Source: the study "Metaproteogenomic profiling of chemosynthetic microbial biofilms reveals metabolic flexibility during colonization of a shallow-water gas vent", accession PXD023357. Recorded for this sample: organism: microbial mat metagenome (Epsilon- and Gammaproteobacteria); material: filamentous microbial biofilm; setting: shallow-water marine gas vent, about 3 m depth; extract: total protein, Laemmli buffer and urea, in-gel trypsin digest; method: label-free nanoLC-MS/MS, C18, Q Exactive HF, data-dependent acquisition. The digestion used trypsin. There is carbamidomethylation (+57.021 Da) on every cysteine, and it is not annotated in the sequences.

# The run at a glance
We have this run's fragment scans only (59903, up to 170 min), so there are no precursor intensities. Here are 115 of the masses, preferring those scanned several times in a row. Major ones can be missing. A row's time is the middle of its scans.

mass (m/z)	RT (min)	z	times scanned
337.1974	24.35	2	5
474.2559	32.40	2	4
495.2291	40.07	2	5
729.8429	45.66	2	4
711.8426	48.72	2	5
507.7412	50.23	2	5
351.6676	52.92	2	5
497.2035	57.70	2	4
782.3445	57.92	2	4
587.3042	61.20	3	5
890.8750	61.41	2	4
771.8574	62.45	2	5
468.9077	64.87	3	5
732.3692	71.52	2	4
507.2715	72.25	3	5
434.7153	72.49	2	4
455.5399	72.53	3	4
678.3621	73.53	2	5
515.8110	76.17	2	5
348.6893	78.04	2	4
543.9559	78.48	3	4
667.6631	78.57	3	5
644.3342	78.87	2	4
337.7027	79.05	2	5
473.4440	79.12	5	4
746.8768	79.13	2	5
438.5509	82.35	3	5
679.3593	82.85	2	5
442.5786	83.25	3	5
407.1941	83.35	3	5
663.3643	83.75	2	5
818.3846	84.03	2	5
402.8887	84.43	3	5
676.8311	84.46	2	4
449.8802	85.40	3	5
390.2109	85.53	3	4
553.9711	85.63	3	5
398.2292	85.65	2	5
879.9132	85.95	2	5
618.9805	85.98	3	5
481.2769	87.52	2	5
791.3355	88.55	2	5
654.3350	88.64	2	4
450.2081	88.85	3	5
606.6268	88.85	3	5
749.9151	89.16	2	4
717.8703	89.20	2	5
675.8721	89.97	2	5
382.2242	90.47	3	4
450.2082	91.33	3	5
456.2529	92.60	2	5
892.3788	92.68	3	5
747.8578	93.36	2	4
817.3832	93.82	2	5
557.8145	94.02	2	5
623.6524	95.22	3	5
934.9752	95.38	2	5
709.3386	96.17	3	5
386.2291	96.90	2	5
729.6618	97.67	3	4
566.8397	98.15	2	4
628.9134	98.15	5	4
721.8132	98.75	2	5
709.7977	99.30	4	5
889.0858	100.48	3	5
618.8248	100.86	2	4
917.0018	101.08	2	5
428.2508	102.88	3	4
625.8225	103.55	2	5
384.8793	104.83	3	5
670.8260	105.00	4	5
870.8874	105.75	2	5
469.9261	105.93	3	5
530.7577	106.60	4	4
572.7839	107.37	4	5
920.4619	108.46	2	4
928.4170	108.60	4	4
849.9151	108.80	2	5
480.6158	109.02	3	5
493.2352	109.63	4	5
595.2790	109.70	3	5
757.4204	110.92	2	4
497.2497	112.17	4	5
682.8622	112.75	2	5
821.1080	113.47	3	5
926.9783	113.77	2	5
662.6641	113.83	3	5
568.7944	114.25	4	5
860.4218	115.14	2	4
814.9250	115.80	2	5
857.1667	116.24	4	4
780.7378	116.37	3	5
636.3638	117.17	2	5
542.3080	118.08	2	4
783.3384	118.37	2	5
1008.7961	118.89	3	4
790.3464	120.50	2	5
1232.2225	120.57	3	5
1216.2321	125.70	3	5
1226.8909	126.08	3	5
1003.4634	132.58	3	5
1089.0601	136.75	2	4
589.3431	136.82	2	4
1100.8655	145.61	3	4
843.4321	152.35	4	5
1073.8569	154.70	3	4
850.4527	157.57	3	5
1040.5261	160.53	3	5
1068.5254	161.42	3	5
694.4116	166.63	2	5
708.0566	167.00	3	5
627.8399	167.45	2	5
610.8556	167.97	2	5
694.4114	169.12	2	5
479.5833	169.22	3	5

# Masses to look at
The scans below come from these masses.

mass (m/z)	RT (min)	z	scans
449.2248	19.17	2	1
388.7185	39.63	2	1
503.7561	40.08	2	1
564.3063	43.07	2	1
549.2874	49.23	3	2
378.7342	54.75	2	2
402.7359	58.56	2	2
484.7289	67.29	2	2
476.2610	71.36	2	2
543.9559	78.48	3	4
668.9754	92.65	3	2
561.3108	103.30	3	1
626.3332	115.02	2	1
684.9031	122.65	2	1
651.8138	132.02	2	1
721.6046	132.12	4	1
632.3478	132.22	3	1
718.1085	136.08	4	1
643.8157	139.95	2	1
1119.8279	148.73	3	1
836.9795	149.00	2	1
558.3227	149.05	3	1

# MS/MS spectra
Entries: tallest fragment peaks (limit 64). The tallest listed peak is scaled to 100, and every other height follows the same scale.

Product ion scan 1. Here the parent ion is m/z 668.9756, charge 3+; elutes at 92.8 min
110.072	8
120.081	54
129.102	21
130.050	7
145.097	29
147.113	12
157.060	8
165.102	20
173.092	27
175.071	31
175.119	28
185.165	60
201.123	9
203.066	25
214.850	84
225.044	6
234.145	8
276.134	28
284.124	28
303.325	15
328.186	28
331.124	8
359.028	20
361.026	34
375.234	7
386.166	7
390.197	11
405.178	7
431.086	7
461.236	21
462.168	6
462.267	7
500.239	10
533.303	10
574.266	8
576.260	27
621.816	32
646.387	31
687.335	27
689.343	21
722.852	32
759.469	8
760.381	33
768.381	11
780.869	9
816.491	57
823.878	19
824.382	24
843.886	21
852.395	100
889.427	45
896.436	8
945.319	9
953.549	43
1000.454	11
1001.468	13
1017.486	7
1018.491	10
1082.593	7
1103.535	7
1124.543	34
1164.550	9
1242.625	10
Labelled peaks:
  175.119 y1
  375.234 y3
  462.267 y4
  533.303 y5
  646.387 y6
  759.469 y7
  816.491 y8
  953.549 y9
  1082.593 y10
  1242.625 y11
  621.816 y11(2+)
  687.335 y12(2+)
  722.852 y13(2+)
  823.878 y15(2+)
  852.395 y16(2+)
  203.066 b2
  843.886 y16-NH3(2+)
  284.124 b3-H2O
  175.071 a2
  331.124 internal GSDA
  110.072 immonium H
  824.382 y15(2+) M+1
Sequence: DSVGSDAMCEHGIIASSIR
Conf.: 99%

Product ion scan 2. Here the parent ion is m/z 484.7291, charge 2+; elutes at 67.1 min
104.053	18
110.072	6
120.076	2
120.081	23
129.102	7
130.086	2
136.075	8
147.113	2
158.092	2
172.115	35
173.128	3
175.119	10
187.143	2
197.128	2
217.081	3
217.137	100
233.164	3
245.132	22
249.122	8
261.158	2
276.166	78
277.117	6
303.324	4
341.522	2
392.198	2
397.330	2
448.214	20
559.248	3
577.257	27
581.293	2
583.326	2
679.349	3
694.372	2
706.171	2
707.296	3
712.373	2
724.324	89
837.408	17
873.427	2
Labelled peaks:
  175.119 y1
  276.166 y2
  448.214 y4
  577.257 y5
  724.324 y6
  837.408 y7
  245.132 b2
  392.198 b3
  158.092 y1-NH3
  559.248 y5-H2O
  707.296 y6-NH3
  217.137 a2
  217.081 internal DT
  233.164 internal LF-CO
  249.122 internal FE-CO
  261.158 internal LF
  277.117 internal FE
  104.053 immonium M
  120.081 immonium F
Sequence: MLFEGDTR
Conf.: 99%

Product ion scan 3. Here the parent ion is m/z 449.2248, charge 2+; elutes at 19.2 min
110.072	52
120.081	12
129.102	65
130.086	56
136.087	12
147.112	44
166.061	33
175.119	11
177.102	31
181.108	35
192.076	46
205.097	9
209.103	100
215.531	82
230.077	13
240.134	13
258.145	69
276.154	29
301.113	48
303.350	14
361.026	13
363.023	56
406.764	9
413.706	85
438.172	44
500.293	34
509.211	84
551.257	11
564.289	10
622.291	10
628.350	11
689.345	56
Labelled peaks:
  147.112 y1
  276.154 y2
  689.345 y6
  413.706 y7(2+)
  209.103 b2
  438.172 b4
  509.211 b5
  622.291 b6
  129.102 y1-H2O
  130.086 y1-NH3
  258.145 y2-H2O
  181.108 a2
  230.077 internal DN
  301.113 internal DNA
  110.072 immonium H
Sequence: AHDNAIEK
Conf.: 98%

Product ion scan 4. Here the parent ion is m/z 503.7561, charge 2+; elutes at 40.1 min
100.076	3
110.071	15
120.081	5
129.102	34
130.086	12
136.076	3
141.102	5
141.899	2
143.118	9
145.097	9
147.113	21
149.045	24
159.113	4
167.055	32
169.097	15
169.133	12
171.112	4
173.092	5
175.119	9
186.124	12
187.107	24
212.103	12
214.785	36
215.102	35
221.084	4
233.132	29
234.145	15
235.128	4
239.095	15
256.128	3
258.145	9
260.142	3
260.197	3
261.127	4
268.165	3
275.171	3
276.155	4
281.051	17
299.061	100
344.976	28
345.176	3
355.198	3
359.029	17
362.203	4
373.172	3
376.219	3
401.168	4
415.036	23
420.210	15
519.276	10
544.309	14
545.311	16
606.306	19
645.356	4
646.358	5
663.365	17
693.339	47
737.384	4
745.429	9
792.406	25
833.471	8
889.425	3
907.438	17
Labelled peaks:
  147.113 y1
  234.145 y2
  420.210 y4
  519.276 y5
  260.142 y5(2+)
  606.306 y6
  693.339 y7
  792.406 y8
  907.438 y9
  215.102 b2
  129.102 y1-H2O
  130.086 y1-NH3
  345.176 y3-H2O
  889.425 y9-H2O
  187.107 a2
  373.172 internal SVGE
Sequence: VDVSSVGESK
Conf.: 99%

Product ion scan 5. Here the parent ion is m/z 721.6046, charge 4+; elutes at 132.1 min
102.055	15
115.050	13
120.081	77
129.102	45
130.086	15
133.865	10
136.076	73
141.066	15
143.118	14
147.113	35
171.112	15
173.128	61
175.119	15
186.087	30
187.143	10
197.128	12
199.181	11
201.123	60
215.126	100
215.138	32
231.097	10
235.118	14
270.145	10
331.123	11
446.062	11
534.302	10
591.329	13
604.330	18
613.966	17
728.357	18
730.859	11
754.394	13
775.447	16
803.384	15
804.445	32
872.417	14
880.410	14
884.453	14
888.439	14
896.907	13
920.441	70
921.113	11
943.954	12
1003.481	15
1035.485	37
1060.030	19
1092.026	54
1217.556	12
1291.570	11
Labelled peaks:
  175.119 y1
  591.329 y5
  754.394 y6
  803.384 y13(2+)
  920.441 y15(2+)
  613.966 y15(3+)
  1035.485 y17(2+)
  1092.026 y18(2+)
  728.357 y18(3+)
  115.050 b2
  186.087 b3
  1060.030 y18-CH4SO(2+)
  331.123 internal GADS
  102.055 immonium E
  120.081 immonium F
  136.076 immonium Y
Sequence: GGADSLSILTEPHFFQGDKEYLGM(+15.99)VR
Conf.: 90%

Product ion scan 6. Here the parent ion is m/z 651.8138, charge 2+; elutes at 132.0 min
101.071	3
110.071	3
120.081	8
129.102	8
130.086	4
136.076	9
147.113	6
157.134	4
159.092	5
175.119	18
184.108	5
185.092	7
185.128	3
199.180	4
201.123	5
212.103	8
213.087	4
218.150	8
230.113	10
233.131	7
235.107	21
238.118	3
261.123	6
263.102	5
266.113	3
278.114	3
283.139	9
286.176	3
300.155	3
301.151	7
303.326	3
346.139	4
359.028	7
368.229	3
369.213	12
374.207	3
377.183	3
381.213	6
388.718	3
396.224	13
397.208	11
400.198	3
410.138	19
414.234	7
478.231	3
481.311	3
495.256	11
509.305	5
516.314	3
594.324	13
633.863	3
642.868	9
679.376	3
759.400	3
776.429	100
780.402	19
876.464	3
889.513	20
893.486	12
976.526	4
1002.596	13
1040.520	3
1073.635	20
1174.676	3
Labelled peaks:
  147.113 y1
  218.150 y2
  381.213 y3
  495.256 y4
  594.324 y5
  780.402 y6
  893.486 y7
  1040.520 y8
  263.102 b2
  410.138 b3
  129.102 y1-H2O
  130.086 y1-NH3
  201.123 y2-NH3
  478.231 y4-NH3
  876.464 y7-NH3
  976.526 y8-CH4SO
  346.139 b3-CH4SO
  235.107 a2
  377.183 internal VNY
  400.198 internal WVN
  120.081 immonium F
  136.076 immonium Y
  159.092 immonium W
Sequence: DFM(+15.99)LWVNYAK
Conf.: 99%

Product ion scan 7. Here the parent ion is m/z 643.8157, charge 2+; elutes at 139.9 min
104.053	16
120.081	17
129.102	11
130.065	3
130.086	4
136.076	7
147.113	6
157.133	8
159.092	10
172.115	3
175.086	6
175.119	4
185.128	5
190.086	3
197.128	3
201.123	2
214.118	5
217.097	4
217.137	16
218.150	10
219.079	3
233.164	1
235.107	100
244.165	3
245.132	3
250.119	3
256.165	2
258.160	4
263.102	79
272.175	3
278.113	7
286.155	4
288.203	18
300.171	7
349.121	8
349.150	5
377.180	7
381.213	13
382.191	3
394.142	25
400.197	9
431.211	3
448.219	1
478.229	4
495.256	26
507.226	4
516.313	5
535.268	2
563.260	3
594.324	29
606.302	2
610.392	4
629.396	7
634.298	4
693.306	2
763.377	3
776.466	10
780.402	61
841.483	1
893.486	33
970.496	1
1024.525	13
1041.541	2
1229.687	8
Against scan 6, the neutral mass is about 16.00 Da lighter. Shared peaks include scan 6's b2, y1, y2, y3, y4, y5, y6 and y7. Shifted by that mass: scan 6's b3 to 394.142, y8 to 1024.525.
Labelled peaks:
  147.113 y1
  218.150 y2
  381.213 y3
  495.256 y4
  594.324 y5
  780.402 y6
  893.486 y7
  1024.525 y8
  263.102 b2
  394.142 b3
  507.226 b4
  693.306 b5
  129.102 y1-H2O
  130.086 y1-NH3
  201.123 y2-NH3
  478.229 y4-NH3
  763.377 y6-NH3
  382.191 y6-NH3(2+)
  235.107 a2
  214.118 internal VN
  217.137 internal ML-CO
  245.132 internal ML
  250.119 internal NY-CO
  258.160 internal WV-CO
  272.175 internal LW-CO
  278.113 internal NY
  286.155 internal WV
  300.171 internal LW
  349.150 internal NYA
  377.180 internal VNY
  400.197 internal WVN
  431.211 internal MLW
  448.219 internal VNYA
  563.260 internal WVNY
  104.053 immonium M
  120.081 immonium F
  136.076 immonium Y
  159.092 immonium W
Sequence: DFMLWVNYAK
Conf.: 99%

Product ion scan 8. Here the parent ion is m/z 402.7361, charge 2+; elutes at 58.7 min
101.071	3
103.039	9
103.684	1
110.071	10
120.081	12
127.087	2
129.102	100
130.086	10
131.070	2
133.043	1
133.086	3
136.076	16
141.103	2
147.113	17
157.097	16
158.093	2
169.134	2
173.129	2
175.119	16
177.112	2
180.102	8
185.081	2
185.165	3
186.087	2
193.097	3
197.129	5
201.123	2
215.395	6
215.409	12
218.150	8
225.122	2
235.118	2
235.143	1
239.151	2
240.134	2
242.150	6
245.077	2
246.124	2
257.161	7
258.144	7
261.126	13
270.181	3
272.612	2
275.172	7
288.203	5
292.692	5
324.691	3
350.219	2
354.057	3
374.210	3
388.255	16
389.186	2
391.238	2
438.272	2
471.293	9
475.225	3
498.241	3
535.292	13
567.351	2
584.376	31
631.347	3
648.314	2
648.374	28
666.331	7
Labelled peaks:
  147.113 y1
  275.172 y2
  388.255 y3
  535.292 y4
  648.374 y5
  324.691 y5(2+)
  157.097 b2
  270.181 b3
  130.086 y1-NH3
  257.161 y2-H2O
  258.144 y2-NH3
  471.293 y4-CH4SO
  584.376 y5-CH4SO
  631.347 y5-NH3
  292.692 y5-CH4SO(2+)
  129.102 a2
  242.150 internal LQ
  261.126 internal LM(+15.99)
  374.210 internal LM(+15.99)L
  389.186 internal M(+15.99)LQ
  101.071 immonium Q
Sequence: GVLM(+15.99)LQK
Conf.: 80%

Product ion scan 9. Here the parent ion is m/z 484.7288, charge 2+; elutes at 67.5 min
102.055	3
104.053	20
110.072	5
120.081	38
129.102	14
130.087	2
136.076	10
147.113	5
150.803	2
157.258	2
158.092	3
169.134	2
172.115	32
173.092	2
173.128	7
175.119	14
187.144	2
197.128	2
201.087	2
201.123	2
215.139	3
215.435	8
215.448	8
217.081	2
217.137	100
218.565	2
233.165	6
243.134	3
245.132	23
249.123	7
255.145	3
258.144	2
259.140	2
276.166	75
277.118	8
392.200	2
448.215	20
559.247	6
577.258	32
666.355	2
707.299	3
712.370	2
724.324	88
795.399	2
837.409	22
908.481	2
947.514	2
Same precursor as scan 2 and at about the same time. Shared peaks include scan 2's b2, b3, y1, y2, y4, y5, y6 and y7.
Labelled peaks:
  175.119 y1
  276.166 y2
  448.215 y4
  577.258 y5
  724.324 y6
  837.409 y7
  245.132 b2
  392.200 b3
  158.092 y1-NH3
  259.140 y2-NH3
  559.247 y5-H2O
  707.299 y6-NH3
  217.137 a2
  217.081 internal DT
  249.123 internal FE-CO
  277.118 internal FE
  102.055 immonium E
  104.053 immonium M
  120.081 immonium F
Sequence: MLFEGDTR
Conf.: 99%

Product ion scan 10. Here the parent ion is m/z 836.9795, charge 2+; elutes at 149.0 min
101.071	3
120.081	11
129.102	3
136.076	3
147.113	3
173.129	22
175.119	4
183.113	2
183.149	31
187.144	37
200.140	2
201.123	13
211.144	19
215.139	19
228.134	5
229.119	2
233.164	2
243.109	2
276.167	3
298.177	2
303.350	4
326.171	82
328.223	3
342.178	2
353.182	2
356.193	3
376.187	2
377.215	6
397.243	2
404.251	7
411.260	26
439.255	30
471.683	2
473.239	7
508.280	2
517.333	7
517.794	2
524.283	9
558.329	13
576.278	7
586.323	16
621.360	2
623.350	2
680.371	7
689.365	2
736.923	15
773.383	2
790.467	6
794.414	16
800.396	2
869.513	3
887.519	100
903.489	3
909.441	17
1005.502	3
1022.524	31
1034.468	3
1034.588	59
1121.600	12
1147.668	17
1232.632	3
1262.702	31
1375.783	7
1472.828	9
Labelled peaks:
  147.113 y1
  404.251 y4
  517.333 y5
  790.467 y8
  887.519 y9
  1034.588 y10
  517.794 y10(2+)
  1147.668 y11
  1262.702 y12
  1375.783 y13
  1472.828 y14
  736.923 y14(2+)
  201.123 b2
  298.177 b3
  411.260 b4
  129.102 y1-H2O
  869.513 y9-H2O
  183.113 b2-H2O
  508.280 b5-H2O
  621.360 b6-H2O
  173.129 a2
  183.149 internal PL-CO
  211.144 internal PL
  229.119 internal LD
  326.171 internal PLD
  376.187 internal DIF
  439.255 internal PLDI
  473.239 internal DIFP
  586.323 internal PLDIF
  120.081 immonium F
Sequence: TVPLDIFPSSVIGSLK
Conf.: 99%

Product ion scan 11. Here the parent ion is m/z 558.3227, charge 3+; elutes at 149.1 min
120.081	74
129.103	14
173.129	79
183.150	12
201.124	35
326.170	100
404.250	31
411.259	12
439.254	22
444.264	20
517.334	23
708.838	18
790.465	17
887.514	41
Same neutral mass as scan 10, at another charge and at about the same time. Recurring here: that scan's b2, b4, y4, y5, y8 and y9.
Labelled peaks:
  404.250 y4
  517.334 y5
  790.465 y8
  887.514 y9
  444.264 y9(2+)
  201.124 b2
  411.259 b4
  129.103 y1-H2O
  173.129 a2
  326.170 internal PLD
  439.254 internal PLDI
  120.081 immonium F
Sequence: TVPLDIFPSSVIGSLK
Conf.: 90%

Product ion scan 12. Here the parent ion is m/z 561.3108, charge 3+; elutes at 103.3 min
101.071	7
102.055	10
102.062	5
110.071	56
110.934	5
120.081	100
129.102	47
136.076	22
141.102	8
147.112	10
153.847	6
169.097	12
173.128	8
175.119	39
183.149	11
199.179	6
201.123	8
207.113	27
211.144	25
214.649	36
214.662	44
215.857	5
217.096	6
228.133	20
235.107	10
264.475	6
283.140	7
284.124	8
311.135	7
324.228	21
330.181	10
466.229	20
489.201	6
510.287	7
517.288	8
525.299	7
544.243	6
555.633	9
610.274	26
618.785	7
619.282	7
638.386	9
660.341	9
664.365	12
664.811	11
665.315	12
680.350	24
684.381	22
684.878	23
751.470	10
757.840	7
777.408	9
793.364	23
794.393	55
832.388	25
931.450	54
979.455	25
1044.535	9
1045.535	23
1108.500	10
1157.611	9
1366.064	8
Labelled peaks:
  175.119 y1
  517.288 y4
  680.350 y5
  794.393 y6
  931.450 y7
  466.229 y7(2+)
  1044.535 y8
  1157.611 y9
  684.381 y11(2+)
  777.408 y13(2+)
  525.299 b5
  638.386 b6
  751.470 b7
  169.097 b2-NH3
  555.633 prec-NH3(3+)
  284.124 internal GEP
  324.228 internal PII
  102.055 immonium E
  110.071 immonium H
  136.076 immonium Y
  684.878 y11(2+) M+1
Sequence: KGEPIILHNYWGVR
Conf.: 99%

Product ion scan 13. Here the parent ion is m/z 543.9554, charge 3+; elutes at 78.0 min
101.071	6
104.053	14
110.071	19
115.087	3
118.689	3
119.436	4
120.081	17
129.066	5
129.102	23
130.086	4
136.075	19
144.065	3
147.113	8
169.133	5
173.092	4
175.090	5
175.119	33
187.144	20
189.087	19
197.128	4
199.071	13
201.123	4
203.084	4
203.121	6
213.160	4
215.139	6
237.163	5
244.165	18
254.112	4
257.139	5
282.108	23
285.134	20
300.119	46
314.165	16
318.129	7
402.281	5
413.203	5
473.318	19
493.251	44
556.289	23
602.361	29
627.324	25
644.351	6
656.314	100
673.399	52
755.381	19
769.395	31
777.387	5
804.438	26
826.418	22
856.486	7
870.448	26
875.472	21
Labelled peaks:
  175.119 y1
  402.281 y3
  473.318 y4
  237.163 y4(2+)
  602.361 y5
  673.399 y6
  804.438 y7
  875.472 y8
  285.134 b2
  556.289 b5
  627.324 b6
  314.165 b6(2+)
  755.381 b7
  826.418 b8
  257.139 a2
  129.066 internal GA
  175.090 internal AM-CO
  187.144 internal IT-CO
  197.128 internal IT-H2O
  203.084 internal AM
  215.139 internal IT
  101.071 immonium Q
  104.053 immonium M
  110.071 immonium H
  120.081 immonium F
Sequence: HFITGAQAMAEAVKR
Conf.: 99%

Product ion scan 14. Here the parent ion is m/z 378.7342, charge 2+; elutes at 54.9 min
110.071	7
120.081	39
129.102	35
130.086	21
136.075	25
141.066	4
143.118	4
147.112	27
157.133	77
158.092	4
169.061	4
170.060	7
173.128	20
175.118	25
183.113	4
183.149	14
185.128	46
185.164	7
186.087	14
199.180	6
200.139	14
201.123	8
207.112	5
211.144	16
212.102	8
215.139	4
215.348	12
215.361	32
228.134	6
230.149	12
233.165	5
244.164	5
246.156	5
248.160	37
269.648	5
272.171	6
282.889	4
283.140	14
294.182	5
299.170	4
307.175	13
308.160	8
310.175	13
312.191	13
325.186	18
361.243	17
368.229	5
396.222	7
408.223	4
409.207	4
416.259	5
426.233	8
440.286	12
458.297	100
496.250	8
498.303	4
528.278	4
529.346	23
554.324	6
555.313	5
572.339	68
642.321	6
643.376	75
Labelled peaks:
  147.112 y1
  248.160 y2
  361.243 y3
  458.297 y4
  572.339 y5
  643.376 y6
  185.128 b2
  299.170 b3
  396.222 b4
  129.102 y1-H2O
  130.086 y1-NH3
  230.149 y2-H2O
  440.286 y4-H2O
  554.324 y5-H2O
  555.313 y5-NH3
  157.133 a2
  368.229 a4
  158.092 internal AN-CO
  183.149 internal PL-CO
  186.087 internal AN
  211.144 internal PL
  212.102 internal NP
  215.139 internal LT
  283.140 internal ANP
  294.182 internal PLT-H2O
  312.191 internal PLT
  325.186 internal NPL
  426.233 internal NPLT
Sequence: LANPLTK
Conf.: 95%

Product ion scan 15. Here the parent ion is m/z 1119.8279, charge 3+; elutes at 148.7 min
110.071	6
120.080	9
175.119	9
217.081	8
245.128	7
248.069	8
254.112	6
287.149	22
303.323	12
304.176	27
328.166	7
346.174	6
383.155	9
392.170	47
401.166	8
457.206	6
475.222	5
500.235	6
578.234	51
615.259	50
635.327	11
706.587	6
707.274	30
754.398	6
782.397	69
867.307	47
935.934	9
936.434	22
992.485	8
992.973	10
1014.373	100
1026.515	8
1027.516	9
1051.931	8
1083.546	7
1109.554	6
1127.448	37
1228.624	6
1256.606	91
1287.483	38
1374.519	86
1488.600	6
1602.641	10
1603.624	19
Labelled peaks:
  175.119 y1
  392.170 y3
  578.234 y5
  707.274 y6
  867.307 y7
  1014.373 y8
  1127.448 y9
  1287.483 y10
  1374.519 y11
  1602.641 y13
  304.176 b2
  635.327 b5
  782.397 b6
  1026.515 b8
  1256.606 b10
  935.934 b16(2+)
  287.149 b2-NH3
  1109.554 b9-H2O
  754.398 a6
  217.081 internal SE
  245.128 internal FP
  248.069 internal SC
  328.166 internal PFT-H2O
  346.174 internal PFT
  401.166 internal EPSS
  500.235 internal PSSEV
  615.259 internal PSSEVD
  120.080 immonium F
  1027.516 b8 M+1
Sequence: FRPSFFPFTEPSSEVDISCIFCEGEGCR
Conf.: 85%

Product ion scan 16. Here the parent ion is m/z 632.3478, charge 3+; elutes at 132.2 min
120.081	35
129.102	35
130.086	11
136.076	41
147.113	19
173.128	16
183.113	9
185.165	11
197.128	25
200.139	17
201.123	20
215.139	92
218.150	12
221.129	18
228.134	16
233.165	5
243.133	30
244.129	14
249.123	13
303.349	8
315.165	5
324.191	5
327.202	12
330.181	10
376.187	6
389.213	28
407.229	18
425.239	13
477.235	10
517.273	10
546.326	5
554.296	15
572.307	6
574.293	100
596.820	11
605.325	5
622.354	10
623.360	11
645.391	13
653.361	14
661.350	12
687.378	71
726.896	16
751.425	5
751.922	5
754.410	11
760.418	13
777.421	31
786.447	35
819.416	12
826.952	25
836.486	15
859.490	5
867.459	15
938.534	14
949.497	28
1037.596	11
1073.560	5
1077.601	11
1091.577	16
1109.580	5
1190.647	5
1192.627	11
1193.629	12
Labelled peaks:
  147.113 y1
  218.150 y2
  389.213 y4
  517.273 y5
  574.293 y6
  687.378 y7
  786.447 y8
  1077.601 y10
  1192.627 y11
  596.820 y11(2+)
  653.361 y12(2+)
  726.896 y13(2+)
  777.421 y14(2+)
  826.952 y15(2+)
  243.133 b2
  1109.580 b9
  129.102 y1-H2O
  130.086 y1-NH3
  200.139 y2-H2O
  201.123 y2-NH3
  315.165 y3-NH3
  324.191 b3-H2O
  425.239 b4-H2O
  572.307 b5-H2O
  1091.577 b9-H2O
  1190.647 b10-H2O
  215.139 a2
  221.129 internal TF-CO
  244.129 internal DK
  249.123 internal TF
  376.187 internal FLD
  477.235 internal TFLD
  120.081 immonium F
  136.076 immonium Y
  1193.629 y11 M+1
Sequence: EIVTFLDKYVIGQGNAK
Conf.: 99%

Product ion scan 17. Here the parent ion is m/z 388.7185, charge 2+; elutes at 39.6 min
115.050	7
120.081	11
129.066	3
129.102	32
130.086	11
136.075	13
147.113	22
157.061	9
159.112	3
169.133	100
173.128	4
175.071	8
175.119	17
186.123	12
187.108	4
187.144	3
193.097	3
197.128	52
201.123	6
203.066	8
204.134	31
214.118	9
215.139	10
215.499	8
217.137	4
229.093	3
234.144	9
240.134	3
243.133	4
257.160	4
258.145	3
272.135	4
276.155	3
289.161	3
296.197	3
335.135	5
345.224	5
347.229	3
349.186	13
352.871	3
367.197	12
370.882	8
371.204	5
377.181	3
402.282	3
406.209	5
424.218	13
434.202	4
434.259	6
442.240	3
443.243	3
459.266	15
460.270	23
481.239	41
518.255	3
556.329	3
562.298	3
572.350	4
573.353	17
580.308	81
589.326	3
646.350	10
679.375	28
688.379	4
Labelled peaks:
  147.113 y1
  204.134 y2
  367.197 y3
  424.218 y4
  481.239 y5
  580.308 y6
  679.375 y7
  197.128 b2
  296.197 b3
  129.102 y1-H2O
  130.086 y1-NH3
  186.123 y2-H2O
  187.108 y2-NH3
  349.186 y3-H2O
  406.209 y4-H2O
  169.133 a2
  115.050 internal GG
  214.118 internal VGG
  335.135 internal GGYG
  377.181 internal VGGY
  136.075 immonium Y
Sequence: PVVGGYGK
Conf.: 99%

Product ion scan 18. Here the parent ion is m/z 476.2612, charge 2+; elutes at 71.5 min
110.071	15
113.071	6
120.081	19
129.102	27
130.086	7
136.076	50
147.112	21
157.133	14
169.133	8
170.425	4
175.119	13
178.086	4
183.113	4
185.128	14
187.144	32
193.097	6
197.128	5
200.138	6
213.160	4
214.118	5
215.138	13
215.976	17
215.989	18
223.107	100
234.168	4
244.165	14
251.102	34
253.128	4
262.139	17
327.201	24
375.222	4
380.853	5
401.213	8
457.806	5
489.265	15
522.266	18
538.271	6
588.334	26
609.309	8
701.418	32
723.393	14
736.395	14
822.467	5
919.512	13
Labelled peaks:
  147.112 y1
  262.139 y2
  375.222 y3
  489.265 y4
  588.334 y5
  701.418 y6
  251.102 b2
  129.102 y1-H2O
  130.086 y1-NH3
  223.107 a2
  213.160 internal IV
  214.118 internal VN
  327.201 internal IVN
  136.076 immonium Y
Sequence: SYIVNIDK
Conf.: 95%

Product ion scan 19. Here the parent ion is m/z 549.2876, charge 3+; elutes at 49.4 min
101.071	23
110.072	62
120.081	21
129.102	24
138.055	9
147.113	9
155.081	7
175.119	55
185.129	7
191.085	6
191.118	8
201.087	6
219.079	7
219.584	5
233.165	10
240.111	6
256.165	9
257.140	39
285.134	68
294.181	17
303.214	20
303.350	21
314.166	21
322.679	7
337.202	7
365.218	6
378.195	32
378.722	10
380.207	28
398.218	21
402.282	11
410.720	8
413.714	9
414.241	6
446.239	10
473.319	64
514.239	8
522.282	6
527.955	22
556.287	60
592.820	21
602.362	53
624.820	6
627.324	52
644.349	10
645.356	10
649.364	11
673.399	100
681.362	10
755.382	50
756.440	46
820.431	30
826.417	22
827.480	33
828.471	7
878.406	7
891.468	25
Relative to scan 13, the neutral mass is about 16.00 Da heavier. Shared peaks include scan 13's b6(2+), b7, b8, y1, y3, y4, y5 and y6. Moved by the same mass: that scan's y7 to 820.431, y8 to 891.468.
Labelled peaks:
  175.119 y1
  303.214 y2
  402.282 y3
  473.319 y4
  602.362 y5
  673.399 y6
  337.202 y6(2+)
  820.431 y7
  410.720 y7(2+)
  891.468 y8
  446.239 y8(2+)
  624.820 y12(2+)
  681.362 y13(2+)
  285.134 b2
  398.218 b3
  556.287 b5
  627.324 b6
  314.166 b6(2+)
  755.382 b7
  378.195 b7(2+)
  826.417 b8
  413.714 b8(2+)
  756.440 y7-CH4SO
  378.722 y7-CH4SO(2+)
  414.241 y8-CH4SO(2+)
  592.820 y12-CH4SO(2+)
  649.364 y13-CH4SO(2+)
  380.207 b3-H2O
  514.239 b10-NH3(2+)
  257.140 a2
  527.955 prec-CH4SO(3+)
  191.085 internal AM(+15.99)-CO
  201.087 internal AE
  219.079 internal AM(+15.99)
  101.071 immonium Q
  110.072 immonium H
  120.081 immonium F
Sequence: HFITGAQAM(+15.99)AEAVKR
Conf.: 99%

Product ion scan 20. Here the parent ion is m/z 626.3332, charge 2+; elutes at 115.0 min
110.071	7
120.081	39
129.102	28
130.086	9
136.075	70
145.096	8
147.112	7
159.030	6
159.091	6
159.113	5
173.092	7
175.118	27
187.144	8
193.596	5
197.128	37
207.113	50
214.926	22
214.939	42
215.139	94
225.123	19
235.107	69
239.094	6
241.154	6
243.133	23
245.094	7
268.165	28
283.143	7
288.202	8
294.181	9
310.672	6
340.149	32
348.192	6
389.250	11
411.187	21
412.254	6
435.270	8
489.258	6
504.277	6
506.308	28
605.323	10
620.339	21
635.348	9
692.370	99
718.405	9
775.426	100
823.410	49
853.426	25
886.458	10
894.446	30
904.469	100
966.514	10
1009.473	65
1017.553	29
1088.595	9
Labelled peaks:
  175.118 y1
  288.202 y2
  389.250 y3
  504.277 y4
  605.323 y5
  718.405 y6
  775.426 y7
  904.469 y8
  1017.553 y9
  1088.595 y10
  235.107 b2
  348.192 b3
  886.458 y8-H2O
  207.113 a2
  136.075 immonium Y
Sequence: YAIEGLTDTLR
Conf.: 50%
Also possible: YALEGLTDTLR 50%
These differ only by I and L, which have the same mass.
Further peaks fit a co-eluting peptide: EIDAMGEAFIR (2+), giving b2 243.133, y3 435.270, y4 506.308, y5 635.348, y6 692.370, y7 823.410, y8 894.446, y9 1009.473

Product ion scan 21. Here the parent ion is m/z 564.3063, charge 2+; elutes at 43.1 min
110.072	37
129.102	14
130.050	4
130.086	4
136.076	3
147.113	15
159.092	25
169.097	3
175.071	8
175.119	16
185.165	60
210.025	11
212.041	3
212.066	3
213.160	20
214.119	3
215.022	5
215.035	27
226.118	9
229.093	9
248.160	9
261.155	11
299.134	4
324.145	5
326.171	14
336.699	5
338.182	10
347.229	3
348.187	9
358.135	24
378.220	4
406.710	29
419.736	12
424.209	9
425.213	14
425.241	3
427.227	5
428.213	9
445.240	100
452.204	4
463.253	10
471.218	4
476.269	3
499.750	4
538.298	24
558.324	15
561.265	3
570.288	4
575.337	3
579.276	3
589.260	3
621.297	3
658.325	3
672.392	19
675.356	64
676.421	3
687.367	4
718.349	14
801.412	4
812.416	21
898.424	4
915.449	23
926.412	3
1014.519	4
Labelled peaks:
  147.113 y1
  261.155 y2
  348.187 y3
  445.240 y4
  558.324 y5
  687.367 y6
  801.412 y7
  915.449 y8
  1014.519 y9
  213.160 b2
  570.288 b5
  129.102 y1-H2O
  130.086 y1-NH3
  427.227 y4-H2O
  428.213 y4-NH3
  898.424 y8-NH3
  185.165 a2
  299.134 internal PSN
  358.135 internal NNE
  471.218 internal NNEI
Sequence: IVNNEIPSNK
Conf.: 99%
Further peaks fit a co-eluting peptide: GAWHHISYR (2+), giving y1 175.119, y2 338.182, y3 425.213, b4 452.204, y4 538.298, b5 589.260, y5 675.356, y6 812.416

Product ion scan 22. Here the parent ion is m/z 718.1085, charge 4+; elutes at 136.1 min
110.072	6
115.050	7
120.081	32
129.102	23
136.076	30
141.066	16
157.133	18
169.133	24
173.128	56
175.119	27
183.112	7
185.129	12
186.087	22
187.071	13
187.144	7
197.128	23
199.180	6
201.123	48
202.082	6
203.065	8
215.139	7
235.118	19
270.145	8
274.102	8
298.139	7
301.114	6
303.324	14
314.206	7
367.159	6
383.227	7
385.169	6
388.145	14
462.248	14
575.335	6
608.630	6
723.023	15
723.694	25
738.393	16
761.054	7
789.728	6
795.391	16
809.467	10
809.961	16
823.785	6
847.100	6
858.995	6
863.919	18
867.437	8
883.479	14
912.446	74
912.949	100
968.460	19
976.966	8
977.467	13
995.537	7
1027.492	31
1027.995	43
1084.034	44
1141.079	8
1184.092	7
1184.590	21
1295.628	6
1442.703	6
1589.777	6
Labelled peaks:
  175.119 y1
  462.248 y4
  575.335 y5
  738.393 y6
  867.437 y7
  995.537 y8
  1295.628 y11
  1442.703 y12
  1589.777 y13
  795.391 y13(2+)
  863.919 y14(2+)
  912.446 y15(2+)
  608.630 y15(3+)
  976.966 y16(2+)
  1027.492 y17(2+)
  1084.034 y18(2+)
  723.023 y18(3+)
  1184.092 y20(2+)
  789.728 y20(3+)
  115.050 b2
  186.087 b3
  301.114 b4
  388.145 b5
  968.460 y16-NH3(2+)
  173.128 internal SL-CO
  183.112 internal SL-H2O
  187.071 internal AD
  187.144 internal LT-CO
  197.128 internal LT-H2O
  201.123 internal SL
  203.065 internal DS
  215.139 internal LT
  235.118 internal PH
  274.102 internal ADS
  314.206 internal LSI
  110.072 immonium H
  120.081 immonium F
  136.076 immonium Y
  912.949 y15(2+) M+1
  977.467 y16(2+) M+1
  1027.995 y17(2+) M+1
  1184.590 y20(2+) M+1
Sequence: GGADSLSILTEPHFFQGDKEYLGMVR with an M+2 precursor
Conf.: 99%

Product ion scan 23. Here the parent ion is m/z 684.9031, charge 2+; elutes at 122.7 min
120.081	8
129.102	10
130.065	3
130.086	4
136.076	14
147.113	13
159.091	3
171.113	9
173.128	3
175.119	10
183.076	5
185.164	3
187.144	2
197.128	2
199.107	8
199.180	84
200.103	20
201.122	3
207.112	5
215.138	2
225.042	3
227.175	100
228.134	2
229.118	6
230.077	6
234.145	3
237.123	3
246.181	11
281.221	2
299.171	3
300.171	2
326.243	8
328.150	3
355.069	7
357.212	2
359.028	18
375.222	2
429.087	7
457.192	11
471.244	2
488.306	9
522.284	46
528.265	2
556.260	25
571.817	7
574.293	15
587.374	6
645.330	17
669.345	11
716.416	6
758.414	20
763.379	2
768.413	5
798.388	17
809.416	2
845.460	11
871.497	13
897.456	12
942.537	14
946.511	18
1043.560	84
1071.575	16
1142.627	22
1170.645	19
Labelled peaks:
  147.113 y1
  246.181 y2
  375.222 y3
  488.306 y4
  587.374 y5
  716.416 y6
  845.460 y7
  946.511 y8
  1043.560 y9
  522.284 y9(2+)
  1142.627 y10
  571.817 y10(2+)
  227.175 b2
  326.243 b3
  129.102 y1-H2O
  130.086 y1-NH3
  357.212 y3-H2O
  199.180 a2
  171.113 internal PT-CO
  197.128 internal VP
  199.107 internal PT
  201.122 internal EV-CO
  229.118 internal EV
  328.150 internal PTE
  457.192 internal PTEE
  471.244 internal EEVI
  556.260 internal PTEEV
  669.345 internal PTEEVI
Sequence: IIVPTEEVIEVK
Conf.: 50%
Also possible: ILVPTEEVIEVK 50%
These differ only by I and L, which have the same mass.

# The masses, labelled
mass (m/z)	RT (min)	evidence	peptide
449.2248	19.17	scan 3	AHDNAIEK
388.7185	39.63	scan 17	PVVGGYGK
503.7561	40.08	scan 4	VDVSSVGESK
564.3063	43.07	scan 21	IVNNEIPSNK
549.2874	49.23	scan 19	HFITGAQAM(+15.99)AEAVKR
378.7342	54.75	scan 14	LANPLTK
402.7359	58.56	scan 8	GVLM(+15.99)LQK (uncertain)
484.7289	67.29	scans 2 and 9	MLFEGDTR
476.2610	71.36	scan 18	SYIVNIDK
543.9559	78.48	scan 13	HFITGAQAMAEAVKR
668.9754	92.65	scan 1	DSVGSDAMCEHGIIASSIR
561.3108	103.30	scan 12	KGEPIILHNYWGVR
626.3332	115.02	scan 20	YAIEGLTDTLR (I or L uncertain)
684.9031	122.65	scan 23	IIVPTEEVIEVK (I or L uncertain)
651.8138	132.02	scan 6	DFM(+15.99)LWVNYAK
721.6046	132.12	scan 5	GGADSLSILTEPHFFQGDKEYLGM(+15.99)VR
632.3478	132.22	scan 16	EIVTFLDKYVIGQGNAK
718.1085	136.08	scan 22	GGADSLSILTEPHFFQGDKEYLGMVR with an M+2 precursor
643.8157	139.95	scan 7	DFMLWVNYAK
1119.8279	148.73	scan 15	FRPSFFPFTEPSSEVDISCIFCEGEGCR
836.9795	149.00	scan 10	TVPLDIFPSSVIGSLK
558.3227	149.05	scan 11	TVPLDIFPSSVIGSLK